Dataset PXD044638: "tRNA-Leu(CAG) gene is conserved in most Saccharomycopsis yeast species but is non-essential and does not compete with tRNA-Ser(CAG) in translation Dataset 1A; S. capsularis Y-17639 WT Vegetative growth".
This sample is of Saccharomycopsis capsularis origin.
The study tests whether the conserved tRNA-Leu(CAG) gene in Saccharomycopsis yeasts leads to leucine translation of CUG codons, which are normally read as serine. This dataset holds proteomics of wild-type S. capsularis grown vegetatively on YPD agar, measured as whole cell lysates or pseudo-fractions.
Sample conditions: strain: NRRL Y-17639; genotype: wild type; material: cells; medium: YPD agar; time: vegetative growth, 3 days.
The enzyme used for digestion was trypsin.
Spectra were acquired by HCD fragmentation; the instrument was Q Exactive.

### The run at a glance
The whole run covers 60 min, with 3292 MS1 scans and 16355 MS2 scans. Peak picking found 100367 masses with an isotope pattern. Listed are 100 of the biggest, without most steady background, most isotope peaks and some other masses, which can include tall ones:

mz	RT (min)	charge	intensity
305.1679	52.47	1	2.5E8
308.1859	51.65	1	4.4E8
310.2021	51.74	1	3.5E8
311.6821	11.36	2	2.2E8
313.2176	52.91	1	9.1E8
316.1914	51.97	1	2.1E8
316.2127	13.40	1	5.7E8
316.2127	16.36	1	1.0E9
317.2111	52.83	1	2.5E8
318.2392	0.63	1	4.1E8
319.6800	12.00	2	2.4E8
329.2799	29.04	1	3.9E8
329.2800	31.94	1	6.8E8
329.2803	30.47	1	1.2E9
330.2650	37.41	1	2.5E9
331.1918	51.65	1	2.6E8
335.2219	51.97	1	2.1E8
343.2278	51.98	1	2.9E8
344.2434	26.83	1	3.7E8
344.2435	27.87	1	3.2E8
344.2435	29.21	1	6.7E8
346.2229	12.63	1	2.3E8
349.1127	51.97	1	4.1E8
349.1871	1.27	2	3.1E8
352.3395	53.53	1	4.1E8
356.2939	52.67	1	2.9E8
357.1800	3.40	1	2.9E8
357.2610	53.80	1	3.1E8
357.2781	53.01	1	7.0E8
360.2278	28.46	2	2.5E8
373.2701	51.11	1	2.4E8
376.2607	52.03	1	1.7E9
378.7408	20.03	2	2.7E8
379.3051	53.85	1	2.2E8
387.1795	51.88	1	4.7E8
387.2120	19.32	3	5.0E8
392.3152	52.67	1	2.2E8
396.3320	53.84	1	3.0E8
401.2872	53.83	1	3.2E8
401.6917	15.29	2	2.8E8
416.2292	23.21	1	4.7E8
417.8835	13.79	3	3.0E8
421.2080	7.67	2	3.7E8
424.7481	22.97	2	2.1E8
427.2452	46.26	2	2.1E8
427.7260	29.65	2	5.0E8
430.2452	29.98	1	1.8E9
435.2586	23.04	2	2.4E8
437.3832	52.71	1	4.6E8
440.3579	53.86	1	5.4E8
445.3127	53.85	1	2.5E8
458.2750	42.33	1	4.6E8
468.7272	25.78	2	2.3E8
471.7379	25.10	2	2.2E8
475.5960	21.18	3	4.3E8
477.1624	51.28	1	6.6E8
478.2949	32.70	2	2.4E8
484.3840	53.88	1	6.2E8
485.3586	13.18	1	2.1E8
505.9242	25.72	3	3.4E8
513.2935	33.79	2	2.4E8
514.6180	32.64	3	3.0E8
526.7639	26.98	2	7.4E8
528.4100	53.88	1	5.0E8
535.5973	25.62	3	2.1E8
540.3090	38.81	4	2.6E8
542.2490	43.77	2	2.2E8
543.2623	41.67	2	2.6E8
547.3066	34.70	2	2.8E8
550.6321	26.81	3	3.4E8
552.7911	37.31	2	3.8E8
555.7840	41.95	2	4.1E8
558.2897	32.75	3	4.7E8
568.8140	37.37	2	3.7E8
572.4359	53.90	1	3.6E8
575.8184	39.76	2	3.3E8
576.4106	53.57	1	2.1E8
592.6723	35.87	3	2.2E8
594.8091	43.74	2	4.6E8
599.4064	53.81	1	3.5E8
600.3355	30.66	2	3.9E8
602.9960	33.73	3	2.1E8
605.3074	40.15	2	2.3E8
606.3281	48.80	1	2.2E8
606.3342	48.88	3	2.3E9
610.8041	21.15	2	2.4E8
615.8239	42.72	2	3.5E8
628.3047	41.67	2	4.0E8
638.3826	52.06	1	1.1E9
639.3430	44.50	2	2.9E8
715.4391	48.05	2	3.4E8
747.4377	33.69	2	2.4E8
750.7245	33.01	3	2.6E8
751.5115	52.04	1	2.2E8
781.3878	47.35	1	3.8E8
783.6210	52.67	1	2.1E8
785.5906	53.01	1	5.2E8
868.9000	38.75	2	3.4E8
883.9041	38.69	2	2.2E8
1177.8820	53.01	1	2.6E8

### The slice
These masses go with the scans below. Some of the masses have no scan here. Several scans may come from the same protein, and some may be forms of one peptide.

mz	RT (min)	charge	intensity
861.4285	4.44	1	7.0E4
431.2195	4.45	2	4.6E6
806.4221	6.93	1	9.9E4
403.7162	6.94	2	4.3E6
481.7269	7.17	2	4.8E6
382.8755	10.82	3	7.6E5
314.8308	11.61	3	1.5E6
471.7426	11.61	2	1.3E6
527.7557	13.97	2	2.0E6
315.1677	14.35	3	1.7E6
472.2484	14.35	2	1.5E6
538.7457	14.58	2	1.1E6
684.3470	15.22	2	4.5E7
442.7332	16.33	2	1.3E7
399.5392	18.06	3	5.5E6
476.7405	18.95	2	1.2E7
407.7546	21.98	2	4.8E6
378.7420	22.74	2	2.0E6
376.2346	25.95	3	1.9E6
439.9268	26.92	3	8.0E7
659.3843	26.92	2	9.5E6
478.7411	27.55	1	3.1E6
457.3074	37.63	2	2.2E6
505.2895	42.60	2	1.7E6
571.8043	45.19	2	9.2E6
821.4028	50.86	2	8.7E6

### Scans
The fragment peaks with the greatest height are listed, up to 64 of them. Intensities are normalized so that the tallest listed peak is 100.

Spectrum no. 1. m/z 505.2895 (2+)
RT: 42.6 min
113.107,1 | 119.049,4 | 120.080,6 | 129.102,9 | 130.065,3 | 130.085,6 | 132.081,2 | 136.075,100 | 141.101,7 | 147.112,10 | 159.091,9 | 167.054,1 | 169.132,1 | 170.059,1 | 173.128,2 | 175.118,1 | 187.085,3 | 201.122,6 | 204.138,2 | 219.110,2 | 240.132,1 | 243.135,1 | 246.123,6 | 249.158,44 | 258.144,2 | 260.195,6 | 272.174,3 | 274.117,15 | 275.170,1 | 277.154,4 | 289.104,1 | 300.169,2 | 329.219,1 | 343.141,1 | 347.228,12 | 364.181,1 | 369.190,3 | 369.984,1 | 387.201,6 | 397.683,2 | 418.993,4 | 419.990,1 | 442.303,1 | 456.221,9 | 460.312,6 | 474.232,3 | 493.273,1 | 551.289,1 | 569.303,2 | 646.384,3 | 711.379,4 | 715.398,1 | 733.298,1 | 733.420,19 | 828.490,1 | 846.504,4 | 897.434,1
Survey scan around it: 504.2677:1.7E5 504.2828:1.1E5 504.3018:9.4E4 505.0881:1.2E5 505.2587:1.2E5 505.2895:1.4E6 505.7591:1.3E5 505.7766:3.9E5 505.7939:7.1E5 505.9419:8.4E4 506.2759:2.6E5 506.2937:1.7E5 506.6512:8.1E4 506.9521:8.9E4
Labelled peaks:
y1 +K 147.112
y2 +I 260.195
y3 +S 347.228
y4 +L 460.312
y5 +W 646.384
y6 +S 733.420
y7 +L 846.504
b2 +YL 277.154
b3 +S 364.181
y1-H2O 129.102
y1-NH3 130.085
y3-H2O 329.219
y4-H2O 442.303
y7-H2O 828.490
a2 249.158
int. LS-CO 173.128
int. LS 201.122
int. SW-CO 246.123
int. WL-CO 272.174
int. SW 274.117
int. WL 300.169
int. LSW-H2O 369.190
int. LSW 387.201
int. SWLS 474.232
immonium Y 136.075
immonium W 159.091
Top hit: YLSWLSIK - almost certain

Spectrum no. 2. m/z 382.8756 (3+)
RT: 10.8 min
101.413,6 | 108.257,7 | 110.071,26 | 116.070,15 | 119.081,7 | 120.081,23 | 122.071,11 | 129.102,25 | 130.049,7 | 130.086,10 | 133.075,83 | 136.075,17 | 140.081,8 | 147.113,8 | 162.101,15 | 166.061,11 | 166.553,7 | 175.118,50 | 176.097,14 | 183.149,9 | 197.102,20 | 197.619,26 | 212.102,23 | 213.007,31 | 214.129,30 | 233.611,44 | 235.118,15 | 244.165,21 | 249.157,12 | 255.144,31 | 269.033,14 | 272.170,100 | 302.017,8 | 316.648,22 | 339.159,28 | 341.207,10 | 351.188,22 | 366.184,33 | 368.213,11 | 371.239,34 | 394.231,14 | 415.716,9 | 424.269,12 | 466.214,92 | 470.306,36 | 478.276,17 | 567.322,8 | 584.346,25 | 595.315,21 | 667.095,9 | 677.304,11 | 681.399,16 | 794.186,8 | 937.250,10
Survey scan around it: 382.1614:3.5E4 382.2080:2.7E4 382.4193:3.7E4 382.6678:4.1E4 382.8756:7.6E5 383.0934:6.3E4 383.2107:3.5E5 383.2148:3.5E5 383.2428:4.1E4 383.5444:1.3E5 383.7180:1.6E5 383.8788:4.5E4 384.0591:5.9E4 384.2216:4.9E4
Labelled peaks:
y1 +R 175.118
y2 +P 272.170
y3 +V 371.239
y4 +V 470.306
y5 +N 584.346
y6 +P 681.399
y6++ 341.207
b2 +GR 214.129
b3 +H 351.188
b3++ 176.097
b4 +D 466.214
b4++ 233.611
b6 +PN 677.304
b6++ 339.159
y2-NH3 255.144
y5-NH3 567.322
b2-NH3 197.102
int. PN 212.102
immonium H 110.071
Top hit: GRHDPNVVPR - almost certain

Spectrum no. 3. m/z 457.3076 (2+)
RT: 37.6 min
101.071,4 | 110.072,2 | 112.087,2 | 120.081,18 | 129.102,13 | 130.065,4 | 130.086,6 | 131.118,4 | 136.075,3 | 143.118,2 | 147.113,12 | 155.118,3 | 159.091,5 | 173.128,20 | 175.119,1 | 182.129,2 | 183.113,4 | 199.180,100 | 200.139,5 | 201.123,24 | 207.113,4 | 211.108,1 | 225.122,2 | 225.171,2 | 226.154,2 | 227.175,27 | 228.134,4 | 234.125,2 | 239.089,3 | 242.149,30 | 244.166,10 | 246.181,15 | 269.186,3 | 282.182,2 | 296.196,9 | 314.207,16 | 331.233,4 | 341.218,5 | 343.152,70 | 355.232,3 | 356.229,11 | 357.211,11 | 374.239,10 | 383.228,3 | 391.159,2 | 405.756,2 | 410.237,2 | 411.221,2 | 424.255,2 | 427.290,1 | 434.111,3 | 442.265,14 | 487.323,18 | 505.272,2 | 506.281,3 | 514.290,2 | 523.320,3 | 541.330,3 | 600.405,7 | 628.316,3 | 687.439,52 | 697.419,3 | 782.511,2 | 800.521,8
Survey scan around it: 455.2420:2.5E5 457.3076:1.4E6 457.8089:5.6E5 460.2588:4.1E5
Labelled peaks:
y1 +R 175.119
y3 +RR 487.323
y4 +L 600.405
y5 +S 687.439
y6 +L 800.521
b2 +LL 227.175
b3 +S 314.207
b4 +L 427.290
y6-H2O 782.511
b3-H2O 296.196
a2 199.180
immonium R-NH3 112.087
Top hit: LLSLRRR - less likely; else LISLRRR - less likely
These differ only by I and L, which have the same mass.

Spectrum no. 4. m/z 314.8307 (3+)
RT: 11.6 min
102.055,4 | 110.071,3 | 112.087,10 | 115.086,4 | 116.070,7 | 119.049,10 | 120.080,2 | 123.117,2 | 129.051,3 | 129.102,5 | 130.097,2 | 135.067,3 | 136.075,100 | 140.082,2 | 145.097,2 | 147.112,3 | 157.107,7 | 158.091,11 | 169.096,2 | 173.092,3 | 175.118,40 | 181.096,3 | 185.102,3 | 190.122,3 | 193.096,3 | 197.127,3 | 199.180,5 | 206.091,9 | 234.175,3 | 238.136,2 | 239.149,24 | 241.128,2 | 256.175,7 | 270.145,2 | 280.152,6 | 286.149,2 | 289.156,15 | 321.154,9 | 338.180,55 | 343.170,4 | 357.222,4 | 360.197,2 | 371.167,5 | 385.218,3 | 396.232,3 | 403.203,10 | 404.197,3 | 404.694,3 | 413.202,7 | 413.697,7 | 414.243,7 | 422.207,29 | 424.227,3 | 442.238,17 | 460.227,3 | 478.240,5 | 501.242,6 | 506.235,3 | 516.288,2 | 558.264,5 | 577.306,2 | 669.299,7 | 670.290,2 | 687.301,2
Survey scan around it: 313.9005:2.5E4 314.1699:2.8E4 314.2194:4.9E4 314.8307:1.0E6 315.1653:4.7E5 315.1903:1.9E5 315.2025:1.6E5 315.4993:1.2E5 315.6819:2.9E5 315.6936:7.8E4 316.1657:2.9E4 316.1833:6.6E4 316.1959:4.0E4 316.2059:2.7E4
Labelled peaks:
y1 +R 175.118
y2 +Y 338.180
y3 +Y 501.242
y4 +G 558.264
y5 +E 687.301
y6++ +R 422.207
b2 +VR 256.175
b3 +E 385.218
b4 +G 442.238
y1-H2O 157.107
y1-NH3 158.091
y2-NH3 321.154
y5-H2O 669.299
y6-H2O++ 413.202
y6-NH3++ 413.697
b2-NH3 239.149
b2-NH3++ 120.080
b4-H2O 424.227
a3 357.222
a4 414.243
int. RE 286.149
int. REG 343.170
int. REGY 506.235
immonium E 102.055
immonium R-NH3 112.087
immonium Y 136.075
Top hit: VREGYYR - almost certain

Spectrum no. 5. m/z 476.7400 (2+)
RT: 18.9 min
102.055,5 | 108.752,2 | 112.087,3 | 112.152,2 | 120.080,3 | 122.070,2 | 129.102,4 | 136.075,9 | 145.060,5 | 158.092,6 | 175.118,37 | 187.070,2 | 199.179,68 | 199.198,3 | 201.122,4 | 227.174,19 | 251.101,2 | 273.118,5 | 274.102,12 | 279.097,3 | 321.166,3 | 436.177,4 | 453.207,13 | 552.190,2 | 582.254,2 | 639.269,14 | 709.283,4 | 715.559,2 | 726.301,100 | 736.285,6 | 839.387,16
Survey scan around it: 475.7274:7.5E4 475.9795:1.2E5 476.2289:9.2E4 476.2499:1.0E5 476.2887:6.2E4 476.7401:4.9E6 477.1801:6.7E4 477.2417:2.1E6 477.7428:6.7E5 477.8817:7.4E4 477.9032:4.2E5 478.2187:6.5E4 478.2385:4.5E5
Labelled peaks:
y1 +R 175.118
y3 +YD 453.207
y4 +E 582.254
y5 +G 639.269
y6 +S 726.301
y7 +L 839.387
b2 +IL 227.174
y1-NH3 158.092
y2-NH3 273.118
y3-NH3 436.177
a2 199.179
int. SG 145.060
int. GE 187.070
int. LS 201.122
int. YD-CO 251.101
int. SGE 274.102
int. YD 279.097
immonium E 102.055
immonium R-NH3 112.087
immonium Y 136.075
Top hit: ILSGEYDR - almost certain

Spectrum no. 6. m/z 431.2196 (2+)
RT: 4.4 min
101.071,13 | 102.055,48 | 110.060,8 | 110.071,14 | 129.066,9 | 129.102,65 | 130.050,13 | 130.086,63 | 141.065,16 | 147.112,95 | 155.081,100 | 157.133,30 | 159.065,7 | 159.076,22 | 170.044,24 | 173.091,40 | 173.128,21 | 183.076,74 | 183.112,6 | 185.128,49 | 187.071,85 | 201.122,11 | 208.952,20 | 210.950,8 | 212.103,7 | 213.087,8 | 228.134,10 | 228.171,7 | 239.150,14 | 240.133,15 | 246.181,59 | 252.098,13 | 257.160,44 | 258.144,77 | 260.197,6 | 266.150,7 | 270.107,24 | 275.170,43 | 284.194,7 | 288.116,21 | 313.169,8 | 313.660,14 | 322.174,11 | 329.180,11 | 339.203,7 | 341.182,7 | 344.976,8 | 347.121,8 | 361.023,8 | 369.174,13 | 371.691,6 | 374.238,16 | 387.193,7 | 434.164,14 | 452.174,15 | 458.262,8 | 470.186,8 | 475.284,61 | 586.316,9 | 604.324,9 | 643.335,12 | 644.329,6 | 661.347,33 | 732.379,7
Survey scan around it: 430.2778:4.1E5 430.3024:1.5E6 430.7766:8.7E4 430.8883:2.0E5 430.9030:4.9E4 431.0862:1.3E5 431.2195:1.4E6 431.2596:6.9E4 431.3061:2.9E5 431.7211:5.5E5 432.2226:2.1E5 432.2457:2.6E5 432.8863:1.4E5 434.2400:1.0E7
Labelled peaks:
y1 +K 147.112
y2 +Q 275.170
y3 +V 374.238
y4 +T 475.284
y5 +E 604.324
y6 +G 661.347
y7 +A 732.379
y1-H2O 129.102
y1-NH3 130.086
y2-H2O 257.160
y2-NH3 258.144
y4-NH3 458.262
y5-H2O 586.316
y6-H2O 643.335
y6-NH3 644.329
y6-H2O++ 322.174
b2-H2O 183.076
b5-H2O 470.186
a1 102.055
a2 173.091
int. AG 129.066
int. GE-CO 159.076
int. TV-CO 173.128
int. TV-H2O 183.112
int. GE 187.071
int. TV 201.122
int. VQ 228.134
int. GET-H2O 270.107
int. GET 288.116
int. TVQ 329.180
immonium Q 101.071
Top hit: EAGETVQK - almost certain

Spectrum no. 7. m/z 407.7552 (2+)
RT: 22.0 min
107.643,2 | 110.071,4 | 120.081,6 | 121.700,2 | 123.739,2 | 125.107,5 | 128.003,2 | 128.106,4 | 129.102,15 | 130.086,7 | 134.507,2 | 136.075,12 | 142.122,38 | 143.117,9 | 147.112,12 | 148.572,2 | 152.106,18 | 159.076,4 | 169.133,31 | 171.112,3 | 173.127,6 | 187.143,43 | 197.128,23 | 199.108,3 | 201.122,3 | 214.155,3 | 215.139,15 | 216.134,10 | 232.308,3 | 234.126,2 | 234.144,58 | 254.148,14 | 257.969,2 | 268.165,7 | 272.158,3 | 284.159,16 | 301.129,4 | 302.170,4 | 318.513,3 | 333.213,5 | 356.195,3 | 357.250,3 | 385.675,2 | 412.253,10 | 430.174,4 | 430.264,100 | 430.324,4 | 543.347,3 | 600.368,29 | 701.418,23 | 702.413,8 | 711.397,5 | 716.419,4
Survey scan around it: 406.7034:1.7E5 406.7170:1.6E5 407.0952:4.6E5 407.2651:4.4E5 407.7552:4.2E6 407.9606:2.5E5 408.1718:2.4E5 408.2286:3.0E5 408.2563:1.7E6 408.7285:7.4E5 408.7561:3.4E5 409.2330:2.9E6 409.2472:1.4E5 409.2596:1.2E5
Labelled peaks:
y1 +K 147.112
y2 +S 234.144
y3 +V 333.213
y4 +P 430.264
y5 +I 543.347
y6 +G 600.368
y7 +T 701.418
b2 +LT 215.139
b3 +G 272.158
y1-H2O 129.102
y1-NH3 130.086
y2-H2O 216.134
y4-H2O 412.253
b2-H2O 197.128
b3-H2O 254.148
a2 187.143
int. GI-CO 143.117
int. TG 159.076
int. GI 171.112
int. GIP 268.165
int. PVS 284.159
Top hit: LTGIPVSK - almost certain

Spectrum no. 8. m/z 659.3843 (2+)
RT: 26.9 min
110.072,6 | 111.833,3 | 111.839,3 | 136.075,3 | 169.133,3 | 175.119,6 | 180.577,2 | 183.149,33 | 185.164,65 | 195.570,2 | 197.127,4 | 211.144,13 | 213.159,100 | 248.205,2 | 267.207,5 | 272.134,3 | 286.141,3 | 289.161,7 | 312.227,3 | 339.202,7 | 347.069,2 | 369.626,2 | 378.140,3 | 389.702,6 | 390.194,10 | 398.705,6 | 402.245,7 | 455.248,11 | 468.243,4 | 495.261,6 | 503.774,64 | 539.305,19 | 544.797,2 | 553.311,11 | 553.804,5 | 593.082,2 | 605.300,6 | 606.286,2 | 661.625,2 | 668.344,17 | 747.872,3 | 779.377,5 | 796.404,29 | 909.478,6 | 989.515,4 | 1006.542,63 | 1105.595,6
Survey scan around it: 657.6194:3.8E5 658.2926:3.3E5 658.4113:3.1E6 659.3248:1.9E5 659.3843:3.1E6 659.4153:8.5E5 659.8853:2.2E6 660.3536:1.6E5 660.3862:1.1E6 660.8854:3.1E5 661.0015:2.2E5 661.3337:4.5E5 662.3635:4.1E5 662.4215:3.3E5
Labelled peaks:
y1 +R 175.119
y2 +N 289.161
y3 +I 402.245
y4 +H 539.305
y5 +E 668.344
y6 +Q 796.404
y6++ 398.705
y7++ +I 455.248
y8 +P 1006.542
y8++ 503.774
y9++ +V 553.311
b2 +VL 213.159
b3 +V 312.227
y2-NH3 272.134
y6-NH3 779.377
y6-H2O++ 389.702
y6-NH3++ 390.194
y8-NH3 989.515
y8-NH3++ 495.261
y9-NH3++ 544.797
a2 185.164
int. VP-CO 169.133
int. PI-CO 183.149
int. VP 197.127
int. PI 211.144
int. PIQ 339.202
int. PIQE 468.243
int. PIQEH 605.300
immonium H 110.072
Top hit: VLVPIQEHINR - almost certain

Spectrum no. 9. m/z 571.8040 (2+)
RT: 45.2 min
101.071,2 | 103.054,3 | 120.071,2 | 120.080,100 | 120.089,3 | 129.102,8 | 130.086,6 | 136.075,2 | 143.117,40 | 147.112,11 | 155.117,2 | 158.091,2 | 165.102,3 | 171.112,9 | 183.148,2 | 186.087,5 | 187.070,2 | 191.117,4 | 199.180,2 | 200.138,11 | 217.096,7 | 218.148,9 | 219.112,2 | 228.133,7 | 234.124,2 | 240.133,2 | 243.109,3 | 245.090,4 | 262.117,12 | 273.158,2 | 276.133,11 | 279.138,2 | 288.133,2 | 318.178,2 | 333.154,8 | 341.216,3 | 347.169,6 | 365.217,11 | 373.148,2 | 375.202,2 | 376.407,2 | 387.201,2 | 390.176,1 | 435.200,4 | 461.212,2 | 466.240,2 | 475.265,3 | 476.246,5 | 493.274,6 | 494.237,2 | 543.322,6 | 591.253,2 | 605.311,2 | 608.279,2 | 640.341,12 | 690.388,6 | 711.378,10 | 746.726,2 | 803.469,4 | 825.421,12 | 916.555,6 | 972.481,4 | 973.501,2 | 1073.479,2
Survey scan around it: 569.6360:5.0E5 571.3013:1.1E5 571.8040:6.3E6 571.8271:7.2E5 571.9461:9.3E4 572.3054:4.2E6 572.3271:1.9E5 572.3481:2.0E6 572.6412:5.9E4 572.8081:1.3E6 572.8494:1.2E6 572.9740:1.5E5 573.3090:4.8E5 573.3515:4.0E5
Labelled peaks:
y1 +K 147.112
y2 +A 218.148
y3 +F 365.217
y4 +Q 493.274
y5 +F 640.341
y6 +A 711.378
y7 +N 825.421
y8 +F 972.481
b2 +GL 171.112
b3 +F 318.178
y1-H2O 129.102
y1-NH3 130.086
y2-H2O 200.138
y4-H2O 475.265
y4-NH3 476.246
a2 143.117
int. NA-CO 158.091
int. NA 186.087
int. AF-CO 191.117
int. AF 219.112
int. FN-CO 234.124
int. FN 262.117
int. FQ 276.133
int. FNA 333.154
int. AFQ 347.169
int. LFN 375.202
int. NAFQ 461.212
int. AFQF 494.237
immonium Q 101.071
immonium F 120.080
Top hit: GLFNAFQFAK - almost certain

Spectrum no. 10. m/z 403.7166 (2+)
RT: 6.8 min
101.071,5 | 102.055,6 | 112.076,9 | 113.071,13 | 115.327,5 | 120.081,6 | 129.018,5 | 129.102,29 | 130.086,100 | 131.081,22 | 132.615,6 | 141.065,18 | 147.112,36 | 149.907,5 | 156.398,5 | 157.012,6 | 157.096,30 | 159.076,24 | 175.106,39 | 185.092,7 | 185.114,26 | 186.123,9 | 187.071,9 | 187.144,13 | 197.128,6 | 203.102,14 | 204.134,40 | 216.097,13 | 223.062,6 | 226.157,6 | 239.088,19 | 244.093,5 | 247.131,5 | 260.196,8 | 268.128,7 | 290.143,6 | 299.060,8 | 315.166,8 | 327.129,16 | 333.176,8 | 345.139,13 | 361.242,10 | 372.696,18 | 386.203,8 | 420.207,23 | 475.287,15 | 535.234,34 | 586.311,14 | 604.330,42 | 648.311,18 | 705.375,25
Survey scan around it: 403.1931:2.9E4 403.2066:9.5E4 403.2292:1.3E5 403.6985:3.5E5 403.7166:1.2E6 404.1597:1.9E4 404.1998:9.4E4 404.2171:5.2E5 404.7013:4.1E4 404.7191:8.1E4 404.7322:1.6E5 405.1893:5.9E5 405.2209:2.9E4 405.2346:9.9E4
Labelled peaks:
y1 +K 147.112
y2 +L 260.196
y3 +T 361.242
y4 +N 475.287
y5 +E 604.330
y6 +T 705.375
b2 +TT 203.102
y1-H2O 129.102
y1-NH3 130.086
b2-H2O 185.092
a2 175.106
int. TEN-H2O 327.129
int. TEN 345.139
immonium E 102.055
Top hit: TTENTLK - almost certain

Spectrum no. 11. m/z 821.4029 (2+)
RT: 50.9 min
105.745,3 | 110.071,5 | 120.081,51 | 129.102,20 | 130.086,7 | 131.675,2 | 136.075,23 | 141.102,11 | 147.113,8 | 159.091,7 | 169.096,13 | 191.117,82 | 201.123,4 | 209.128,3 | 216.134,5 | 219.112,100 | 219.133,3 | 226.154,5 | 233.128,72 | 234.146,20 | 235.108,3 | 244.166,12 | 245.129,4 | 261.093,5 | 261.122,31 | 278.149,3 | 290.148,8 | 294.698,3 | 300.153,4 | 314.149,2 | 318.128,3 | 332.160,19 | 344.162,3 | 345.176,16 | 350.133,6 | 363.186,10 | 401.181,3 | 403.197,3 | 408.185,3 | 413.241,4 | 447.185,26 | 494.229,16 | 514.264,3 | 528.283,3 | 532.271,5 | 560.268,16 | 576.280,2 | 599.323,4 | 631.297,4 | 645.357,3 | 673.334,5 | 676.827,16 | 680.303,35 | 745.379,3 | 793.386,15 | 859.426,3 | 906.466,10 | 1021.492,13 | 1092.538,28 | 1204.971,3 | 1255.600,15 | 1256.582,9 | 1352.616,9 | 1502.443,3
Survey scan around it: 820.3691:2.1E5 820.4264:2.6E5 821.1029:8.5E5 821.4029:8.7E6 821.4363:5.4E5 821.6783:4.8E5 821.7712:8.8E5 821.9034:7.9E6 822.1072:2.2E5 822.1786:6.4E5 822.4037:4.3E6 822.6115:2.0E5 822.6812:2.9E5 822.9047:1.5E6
Labelled peaks:
y1 +K 147.113
y2 +S 234.146
y3 +E 363.186
y4 +M 494.229
y5 +W 680.303
y6 +I 793.386
y7 +L 906.466
y8 +D 1021.492
y9 +A 1092.538
y10 +Y 1255.600
y11++ +P 676.827
b2 +AF 219.112
b3 +A 290.148
y1-H2O 129.102
y1-NH3 130.086
y2-H2O 216.134
y3-H2O 345.176
a2 191.117
int. AP-CO 141.102
int. AP 169.096
int. PY-CO 233.128
int. YA 235.108
int. PY 261.122
int. ADL 300.153
int. WM 318.128
int. APY 332.160
int. YAD 350.133
int. APYA 403.197
int. ADLI 413.241
int. PYAD 447.185
int. DLIW 528.283
int. PYADL 560.268
immonium F 120.081
immonium Y 136.075
immonium W 159.091
Top hit: AFAPYADLIWMESK - almost certain

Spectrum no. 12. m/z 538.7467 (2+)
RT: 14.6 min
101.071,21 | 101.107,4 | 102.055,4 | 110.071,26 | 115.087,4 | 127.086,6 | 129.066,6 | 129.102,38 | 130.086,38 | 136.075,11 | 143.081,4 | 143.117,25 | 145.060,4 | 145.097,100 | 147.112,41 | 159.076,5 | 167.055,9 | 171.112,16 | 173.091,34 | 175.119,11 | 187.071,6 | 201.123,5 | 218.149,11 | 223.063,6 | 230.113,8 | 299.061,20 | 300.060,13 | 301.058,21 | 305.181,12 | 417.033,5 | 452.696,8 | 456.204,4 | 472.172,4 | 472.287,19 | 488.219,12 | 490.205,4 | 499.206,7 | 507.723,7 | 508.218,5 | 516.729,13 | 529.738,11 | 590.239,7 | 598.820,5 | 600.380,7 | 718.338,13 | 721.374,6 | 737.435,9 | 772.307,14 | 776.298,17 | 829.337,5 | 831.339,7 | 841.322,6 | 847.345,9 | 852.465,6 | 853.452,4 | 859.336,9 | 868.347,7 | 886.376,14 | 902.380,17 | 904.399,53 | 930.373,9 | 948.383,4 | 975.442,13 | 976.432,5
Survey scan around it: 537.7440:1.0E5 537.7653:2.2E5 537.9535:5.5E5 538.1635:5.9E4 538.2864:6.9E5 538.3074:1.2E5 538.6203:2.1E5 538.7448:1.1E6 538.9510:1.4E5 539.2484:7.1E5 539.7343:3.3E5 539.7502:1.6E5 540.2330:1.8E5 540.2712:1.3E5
Labelled peaks:
y1 +K 147.112
y2 +A 218.149
y3 +S 305.181
y4 +E[+21.9819] 456.204
y6 +YV 718.338
y8 +GE 904.399
y8++ 452.696
y9 +A 975.442
y9++ 488.219
b2 +TA 173.091
b3 +G 230.113
b7 772.307
b8 +S 859.336
b9 +A 930.373
y1-H2O 129.102
y1-NH3 130.086
y2-NH3 201.123
y8-H2O 886.376
b8-H2O 841.322
a2 145.097
a9 902.380
precursor-H2O++ 529.738
int. AG-CO 101.071
int. AG 129.066
int. SA 159.076
int. GE 187.071
immonium K 101.107
immonium E 102.055
immonium Y 136.075
Top hit: TAGEYVESAK plus a sodium ion in place of a proton (+21.982 Da), site not determined - highly likely

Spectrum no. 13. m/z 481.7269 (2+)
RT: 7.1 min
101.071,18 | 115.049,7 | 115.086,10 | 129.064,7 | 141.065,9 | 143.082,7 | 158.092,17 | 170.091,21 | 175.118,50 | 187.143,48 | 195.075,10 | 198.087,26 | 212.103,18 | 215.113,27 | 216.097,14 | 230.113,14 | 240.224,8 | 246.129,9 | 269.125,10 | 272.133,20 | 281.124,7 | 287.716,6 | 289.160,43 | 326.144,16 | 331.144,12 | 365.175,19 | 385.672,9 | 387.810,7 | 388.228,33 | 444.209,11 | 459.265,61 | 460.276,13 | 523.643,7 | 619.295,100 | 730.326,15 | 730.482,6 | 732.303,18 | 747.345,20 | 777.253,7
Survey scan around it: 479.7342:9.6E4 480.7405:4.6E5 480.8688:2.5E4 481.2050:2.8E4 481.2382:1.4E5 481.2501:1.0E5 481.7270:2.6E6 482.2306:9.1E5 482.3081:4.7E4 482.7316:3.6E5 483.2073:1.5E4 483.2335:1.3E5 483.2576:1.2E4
Labelled peaks:
y1 +R 175.118
y2 +N 289.160
y3 +V 388.228
y4 +A 459.265
y5 +C[+57.0215] 619.295
b2 +GG 115.049
b3 +T 216.097
y1-NH3 158.092
y2-NH3 272.133
y6-NH3 730.326
y8-H2O++ 444.209
b3-H2O 198.087
b4-H2O 326.144
int. TQ-H2O 212.103
int. TQ 230.113
int. C[+57.0215]AV 331.144
immonium Q 101.071
Top hit: GGTQC[+57.0215]AVNR - almost certain

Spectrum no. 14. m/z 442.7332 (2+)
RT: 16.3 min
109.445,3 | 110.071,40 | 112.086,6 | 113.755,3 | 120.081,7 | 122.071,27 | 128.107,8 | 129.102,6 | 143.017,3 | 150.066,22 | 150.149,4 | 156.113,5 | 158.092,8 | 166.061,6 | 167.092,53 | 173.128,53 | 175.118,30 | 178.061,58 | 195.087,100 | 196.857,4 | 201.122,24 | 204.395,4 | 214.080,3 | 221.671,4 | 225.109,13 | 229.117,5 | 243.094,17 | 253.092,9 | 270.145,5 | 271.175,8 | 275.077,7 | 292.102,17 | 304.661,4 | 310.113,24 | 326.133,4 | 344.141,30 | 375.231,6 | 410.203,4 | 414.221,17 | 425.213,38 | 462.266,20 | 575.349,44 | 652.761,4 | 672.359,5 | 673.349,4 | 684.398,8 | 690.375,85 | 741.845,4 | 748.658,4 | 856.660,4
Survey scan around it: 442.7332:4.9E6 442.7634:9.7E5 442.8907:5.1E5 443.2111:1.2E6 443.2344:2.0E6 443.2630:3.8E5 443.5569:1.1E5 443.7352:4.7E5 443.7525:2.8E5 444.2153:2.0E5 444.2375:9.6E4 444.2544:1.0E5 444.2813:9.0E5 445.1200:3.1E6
Labelled peaks:
y1 +R 175.118
y3 +SL 375.231
y4 +S 462.266
y5 +L 575.349
y6 +D 690.375
y7++ +H 414.221
b2 +GH 195.087
b3 +D 310.113
y1-NH3 158.092
y2-NH3 271.175
y6-H2O 672.359
y6-NH3 673.349
b3-H2O 292.102
a2 167.092
int. LS-CO 173.128
int. LS 201.122
int. DL 229.117
int. HD 253.092
immonium H 110.071
immonium R-NH3 112.086
Top hit: GHDLSSLR - almost certain

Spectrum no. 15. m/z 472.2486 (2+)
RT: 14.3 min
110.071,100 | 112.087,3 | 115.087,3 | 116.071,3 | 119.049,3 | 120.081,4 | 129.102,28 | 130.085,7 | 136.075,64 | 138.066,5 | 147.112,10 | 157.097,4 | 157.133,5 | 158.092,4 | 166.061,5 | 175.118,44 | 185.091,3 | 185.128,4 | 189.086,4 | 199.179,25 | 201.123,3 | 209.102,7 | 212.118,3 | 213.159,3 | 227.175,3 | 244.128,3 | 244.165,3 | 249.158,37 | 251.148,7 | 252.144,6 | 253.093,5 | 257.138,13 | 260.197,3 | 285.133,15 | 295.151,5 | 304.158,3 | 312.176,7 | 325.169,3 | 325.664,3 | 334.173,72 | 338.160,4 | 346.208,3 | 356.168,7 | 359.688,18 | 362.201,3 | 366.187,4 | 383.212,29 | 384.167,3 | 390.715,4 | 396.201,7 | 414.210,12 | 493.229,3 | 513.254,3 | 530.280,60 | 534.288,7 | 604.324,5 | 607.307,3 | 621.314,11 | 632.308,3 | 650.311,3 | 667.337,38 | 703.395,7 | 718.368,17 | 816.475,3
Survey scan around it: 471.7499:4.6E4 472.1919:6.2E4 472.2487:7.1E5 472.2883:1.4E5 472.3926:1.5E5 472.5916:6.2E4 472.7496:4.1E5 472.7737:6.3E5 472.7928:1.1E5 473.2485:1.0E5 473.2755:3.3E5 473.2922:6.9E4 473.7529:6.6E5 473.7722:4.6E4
Labelled peaks:
y1 +R 175.118
y2 +H 312.176
y3 +A 383.212
y4 +F 530.280
y5 +H 667.337
y5++ 334.173
y6++ +I 390.715
b3 +YIH 414.210
y1-NH3 158.092
y2-NH3 295.151
y3-NH3 366.187
y4-NH3 513.254
y5-NH3 650.311
b3-H2O 396.201
a2 249.158
int. AH 209.102
int. IH 251.148
int. HF-CO 257.138
int. HF 285.133
int. HFA 356.168
int. HFAH 493.229
immonium H 110.071
immonium R-NH3 112.087
immonium F 120.081
immonium Y 136.075
Top hit: YIHFAHR - almost certain

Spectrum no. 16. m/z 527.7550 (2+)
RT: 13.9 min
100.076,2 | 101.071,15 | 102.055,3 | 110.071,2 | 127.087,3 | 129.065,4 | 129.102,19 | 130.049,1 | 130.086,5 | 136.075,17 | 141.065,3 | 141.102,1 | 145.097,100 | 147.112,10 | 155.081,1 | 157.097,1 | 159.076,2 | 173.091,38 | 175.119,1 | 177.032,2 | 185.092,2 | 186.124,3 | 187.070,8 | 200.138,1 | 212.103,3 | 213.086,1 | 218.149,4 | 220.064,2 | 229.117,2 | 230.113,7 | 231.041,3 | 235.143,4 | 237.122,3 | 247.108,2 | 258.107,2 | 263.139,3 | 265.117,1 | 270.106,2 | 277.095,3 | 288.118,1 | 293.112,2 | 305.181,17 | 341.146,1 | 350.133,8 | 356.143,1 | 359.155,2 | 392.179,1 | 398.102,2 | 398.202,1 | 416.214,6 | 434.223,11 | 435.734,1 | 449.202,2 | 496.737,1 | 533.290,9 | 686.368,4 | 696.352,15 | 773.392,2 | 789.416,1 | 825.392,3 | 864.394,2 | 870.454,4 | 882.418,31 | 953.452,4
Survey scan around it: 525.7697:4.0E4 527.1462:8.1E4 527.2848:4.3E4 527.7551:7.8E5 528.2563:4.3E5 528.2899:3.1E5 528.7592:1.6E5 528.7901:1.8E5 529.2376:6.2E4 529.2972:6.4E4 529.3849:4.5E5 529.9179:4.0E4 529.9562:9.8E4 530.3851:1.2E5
Compared with scan 12, this peptide measures about 21.98 Da lighter. Recurring here: scan 12's b2, b3, y1, y2 and y3. Shifted by that mass: that scan's y4 to 434.223, y6 to 696.352, y8 to 882.418, y9 to 953.452.
Labelled peaks:
y1 +K 147.112
y2 +A 218.149
y3 +S 305.181
y4 +E 434.223
y5 +V 533.290
y6 +Y 696.352
y7 +E 825.392
y8 +G 882.418
y9 +A 953.452
b2 +TA 173.091
b3 +G 230.113
b4 +E 359.155
y1-H2O 129.102
y1-NH3 130.086
y2-H2O 200.138
y4-H2O 416.214
b2-H2O 155.081
b3-H2O 212.103
b4-H2O 341.146
a2 145.097
int. AG-CO 101.071
int. AG 129.065
int. SA-H2O 141.065
int. SA 159.076
int. GE 187.070
int. VE 229.117
int. YV-CO 235.143
int. AGE 258.107
int. YV 263.139
int. EY-CO 265.117
int. ESA-H2O 270.106
int. ESA 288.118
int. EY 293.112
int. GEY 350.133
int. EYV 392.179
int. GEYV 449.202
immonium E 102.055
immonium Y 136.075
Top hit: TAGEYVESAK - almost certain

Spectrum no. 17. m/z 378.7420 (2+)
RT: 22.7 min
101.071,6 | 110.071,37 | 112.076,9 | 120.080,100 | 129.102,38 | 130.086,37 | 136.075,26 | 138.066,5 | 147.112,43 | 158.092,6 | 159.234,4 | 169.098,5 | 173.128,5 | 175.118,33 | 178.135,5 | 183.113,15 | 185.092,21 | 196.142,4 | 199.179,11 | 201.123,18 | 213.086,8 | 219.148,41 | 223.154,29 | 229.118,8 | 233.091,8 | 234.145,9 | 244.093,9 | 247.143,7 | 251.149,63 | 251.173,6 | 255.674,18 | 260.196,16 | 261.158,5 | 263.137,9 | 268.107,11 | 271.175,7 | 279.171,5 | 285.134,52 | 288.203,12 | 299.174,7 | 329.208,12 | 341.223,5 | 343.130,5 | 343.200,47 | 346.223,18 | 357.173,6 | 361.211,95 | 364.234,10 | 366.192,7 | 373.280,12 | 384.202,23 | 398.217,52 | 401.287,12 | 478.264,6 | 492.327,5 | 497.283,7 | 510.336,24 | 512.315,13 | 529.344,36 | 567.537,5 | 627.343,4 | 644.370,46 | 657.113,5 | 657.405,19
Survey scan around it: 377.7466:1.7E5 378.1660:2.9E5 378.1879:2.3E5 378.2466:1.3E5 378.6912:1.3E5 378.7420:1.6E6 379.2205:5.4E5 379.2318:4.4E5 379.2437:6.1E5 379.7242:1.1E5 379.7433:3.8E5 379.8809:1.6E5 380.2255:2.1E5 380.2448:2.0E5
Labelled peaks: no assignments
Top hit: no reliable match

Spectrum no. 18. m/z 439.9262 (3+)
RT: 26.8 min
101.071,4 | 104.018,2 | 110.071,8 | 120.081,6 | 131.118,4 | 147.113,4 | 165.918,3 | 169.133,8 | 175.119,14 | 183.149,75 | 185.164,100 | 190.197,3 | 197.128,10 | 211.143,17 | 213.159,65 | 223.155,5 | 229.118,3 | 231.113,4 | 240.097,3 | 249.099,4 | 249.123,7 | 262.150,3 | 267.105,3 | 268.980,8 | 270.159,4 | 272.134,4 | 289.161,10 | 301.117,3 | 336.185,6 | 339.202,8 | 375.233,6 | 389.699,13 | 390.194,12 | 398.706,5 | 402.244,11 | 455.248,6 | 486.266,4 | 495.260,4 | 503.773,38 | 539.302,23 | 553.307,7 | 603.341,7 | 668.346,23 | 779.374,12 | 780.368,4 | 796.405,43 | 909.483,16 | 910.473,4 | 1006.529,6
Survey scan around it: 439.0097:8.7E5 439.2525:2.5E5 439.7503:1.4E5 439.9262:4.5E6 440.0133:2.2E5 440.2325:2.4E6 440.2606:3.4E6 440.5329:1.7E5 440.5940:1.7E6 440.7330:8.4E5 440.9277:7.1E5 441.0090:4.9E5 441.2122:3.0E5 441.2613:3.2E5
The same neutral mass as scan 8, in a different charge state and at about the same time. Shared peaks include scan 8's y4, y5, y6, y6++, y7++, y8, y8++ and y9++.
Labelled peaks:
y1 +R 175.119
y2 +N 289.161
y3 +I 402.244
y4 +H 539.302
y4++ 270.159
y5 +E 668.346
y6 +Q 796.405
y6++ 398.706
y7 +I 909.483
y7++ 455.248
y8 +P 1006.529
y8++ 503.773
y8+++ 336.185
y9++ +V 553.307
b2 +VL 213.159
y2-NH3 272.134
y6-NH3 779.374
y6-H2O++ 389.699
y6-NH3++ 390.194
y8-NH3++ 495.260
a2 185.164
int. VP-CO 169.133
int. PI-CO 183.149
int. VP 197.128
int. PI 211.143
int. PIQ 339.202
immonium Q 101.071
immonium H 110.071
Top hit: VLVPIQEHINR - almost certain

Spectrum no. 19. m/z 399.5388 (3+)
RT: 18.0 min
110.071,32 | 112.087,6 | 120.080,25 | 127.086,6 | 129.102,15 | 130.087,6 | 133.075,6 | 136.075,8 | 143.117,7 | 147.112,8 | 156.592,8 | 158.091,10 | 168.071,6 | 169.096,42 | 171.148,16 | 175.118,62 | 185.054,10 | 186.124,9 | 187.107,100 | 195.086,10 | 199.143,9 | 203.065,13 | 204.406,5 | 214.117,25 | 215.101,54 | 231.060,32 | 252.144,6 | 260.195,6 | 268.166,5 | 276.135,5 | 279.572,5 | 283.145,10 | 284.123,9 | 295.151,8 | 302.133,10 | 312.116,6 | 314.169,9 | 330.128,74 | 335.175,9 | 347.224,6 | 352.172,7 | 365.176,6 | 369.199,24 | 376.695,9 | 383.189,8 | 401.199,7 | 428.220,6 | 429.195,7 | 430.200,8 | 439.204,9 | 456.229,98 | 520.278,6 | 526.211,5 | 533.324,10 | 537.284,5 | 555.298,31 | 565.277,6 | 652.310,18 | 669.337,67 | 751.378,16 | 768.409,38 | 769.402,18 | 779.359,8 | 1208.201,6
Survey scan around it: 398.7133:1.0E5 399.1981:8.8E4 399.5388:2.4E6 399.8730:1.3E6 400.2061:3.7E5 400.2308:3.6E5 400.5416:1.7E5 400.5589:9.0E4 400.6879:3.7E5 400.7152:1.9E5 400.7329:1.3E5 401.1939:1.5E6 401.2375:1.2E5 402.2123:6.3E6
Labelled peaks:
y1 +R 175.118
y2++ +H 156.592
y3 +G 369.199
y4 +S 456.229
y5 +V 555.298
y6 +N 669.337
y6++ 335.175
y7 +V 768.409
b2 +VD 215.101
b3 +D 330.128
b4 +V 429.195
y1-NH3 158.091
y2-NH3 295.151
y3-NH3 352.172
y4-NH3 439.204
y5-H2O 537.284
y6-NH3 652.310
y7-NH3 751.378
b3-H2O 312.116
a2 187.107
a3 302.133
a4 401.199
int. VV-CO 171.148
int. VN-CO 186.124
int. GH 195.086
int. VV 199.143
int. DD-CO 203.065
int. VN 214.117
int. DD 231.060
int. DVV 314.169
immonium H 110.071
immonium R-NH3 112.087
Top hit: VDDVVNVSGHR - almost certain

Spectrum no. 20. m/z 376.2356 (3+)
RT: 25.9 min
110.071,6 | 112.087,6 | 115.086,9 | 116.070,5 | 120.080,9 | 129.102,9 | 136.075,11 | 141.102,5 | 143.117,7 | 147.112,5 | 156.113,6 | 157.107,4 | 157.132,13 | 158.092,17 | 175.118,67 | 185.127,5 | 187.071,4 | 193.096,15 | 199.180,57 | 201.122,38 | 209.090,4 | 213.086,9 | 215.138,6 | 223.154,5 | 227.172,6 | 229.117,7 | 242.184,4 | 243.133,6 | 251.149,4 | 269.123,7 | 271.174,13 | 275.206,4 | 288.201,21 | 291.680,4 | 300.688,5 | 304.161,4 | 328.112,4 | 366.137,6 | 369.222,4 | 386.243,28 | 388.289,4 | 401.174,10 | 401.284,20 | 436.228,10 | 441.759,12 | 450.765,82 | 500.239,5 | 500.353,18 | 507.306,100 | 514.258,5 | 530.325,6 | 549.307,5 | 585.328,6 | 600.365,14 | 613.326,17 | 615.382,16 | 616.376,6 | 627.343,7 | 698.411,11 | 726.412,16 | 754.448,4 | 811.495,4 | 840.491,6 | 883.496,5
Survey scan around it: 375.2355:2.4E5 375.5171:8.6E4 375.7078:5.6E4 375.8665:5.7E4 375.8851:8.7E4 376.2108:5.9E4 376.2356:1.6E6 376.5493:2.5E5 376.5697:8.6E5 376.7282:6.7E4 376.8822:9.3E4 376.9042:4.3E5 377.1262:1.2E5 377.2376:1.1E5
Labelled peaks:
y1 +R 175.118
y2 +L 288.201
y4 +LV 500.353
y5 +D 615.382
y6++ +R 386.243
y7++ +E 450.765
y8++ +L 507.306
b2 +LL 227.172
b5 +ERD 627.343
y1-H2O 157.107
y1-NH3 158.092
y2-NH3 271.174
y6-NH3 754.448
y7-NH3 883.496
y7-H2O++ 441.759
a2 199.180
int. DL-CO 201.122
int. LE-CO 215.138
int. DL 229.117
int. LE 243.133
int. ERD 401.174
int. LERD 514.258
immonium R-NH3 112.087
Top hit: LLERDLVLR - more likely than not; else LLERDVLLR - less likely
The order of two neighbouring residues is in doubt.

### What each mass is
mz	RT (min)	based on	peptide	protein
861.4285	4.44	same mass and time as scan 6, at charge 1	EAGETVQK	Succinate--CoA ligase [ADP-forming] subunit beta, mitochondrial (A0AAV5QIG4)
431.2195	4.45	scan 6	EAGETVQK	Succinate--CoA ligase [ADP-forming] subunit beta, mitochondrial (A0AAV5QIG4)
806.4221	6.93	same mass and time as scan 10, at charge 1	TTENTLK	Small ribosomal subunit protein uS5 (A0AAV5QEY5)
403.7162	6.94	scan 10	TTENTLK	Small ribosomal subunit protein uS5 (A0AAV5QEY5)
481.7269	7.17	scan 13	GGTQC[+57.0215]AVNR	Isocitrate lyase (A0AAV5QE71)
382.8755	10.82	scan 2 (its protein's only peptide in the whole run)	GRHDPNVVPR	Chorismate synthase (A0AAV5QDU5) (rests on one peptide)
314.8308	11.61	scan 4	VREGYYR	Isocitrate lyase (A0AAV5QE71)
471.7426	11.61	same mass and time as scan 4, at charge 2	VREGYYR	Isocitrate lyase (A0AAV5QE71)
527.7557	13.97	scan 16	TAGEYVESAK	Lipid-binding protein (A0AAV5QL26)
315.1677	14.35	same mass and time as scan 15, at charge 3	YIHFAHR	homocitrate synthase (A0AAV5QDG0)
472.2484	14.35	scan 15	YIHFAHR	homocitrate synthase (A0AAV5QDG0)
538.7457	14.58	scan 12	TAGEYVESAK plus a sodium ion in place of a proton (+21.982 Da), site not determined	Lipid-binding protein (A0AAV5QL26)
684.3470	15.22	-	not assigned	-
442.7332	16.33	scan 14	GHDLSSLR	Acetyl-coenzyme A synthetase (A0AAV5QWG8)
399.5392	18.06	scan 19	VDDVVNVSGHR	Acetyl-coenzyme A synthetase (A0AAV5QWG8)
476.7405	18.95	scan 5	ILSGEYDR	NADH-ubiquinone oxidoreductase ESSS subunit (A0AAV5QLY0)
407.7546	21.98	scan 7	LTGIPVSK	Chaperone ATPase (A0AAV5QGY0)
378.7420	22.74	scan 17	not assigned	-
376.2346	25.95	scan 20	LLERDLVLR (uncertain)	Acyl-coenzyme A oxidase (A0AAV5QJJ7), if the peptide is right
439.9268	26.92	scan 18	VLVPIQEHINR	Isocitrate lyase (A0AAV5QE71)
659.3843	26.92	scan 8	VLVPIQEHINR	Isocitrate lyase (A0AAV5QE71)
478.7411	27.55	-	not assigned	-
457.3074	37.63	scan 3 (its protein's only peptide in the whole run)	LLSLRRR (only a guess)	DH domain-containing protein (A0AAV5QQY4), if the peptide is right (rests on one peptide)
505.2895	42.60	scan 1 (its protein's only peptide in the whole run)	YLSWLSIK	fructose-2,6-bisphosphate 2-phosphatase (A0AAV5QTI0) (rests on one peptide)
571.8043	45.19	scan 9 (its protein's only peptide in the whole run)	GLFNAFQFAK	Coatomer subunit zeta (A0AAV5QU86) (rests on one peptide)
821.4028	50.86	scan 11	AFAPYADLIWMESK	Isocitrate lyase (A0AAV5QE71)

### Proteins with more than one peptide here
- Scans 4, 8, 11, 13 and 18: 4 peptides of Isocitrate lyase (DASC09_003340, A0AAV5QE71, Saccharomycopsis crataegensis). These scans cover residues 217-227, 371-377, 380-388 and 391-404 of its 548 residues.
- Scans 14 and 19: 2 peptides of Acetyl-coenzyme A synthetase (DASC09_062050, A0AAV5QWG8, Saccharomycopsis crataegensis). These scans cover residues 386-393 and 530-540 of its 667 residues.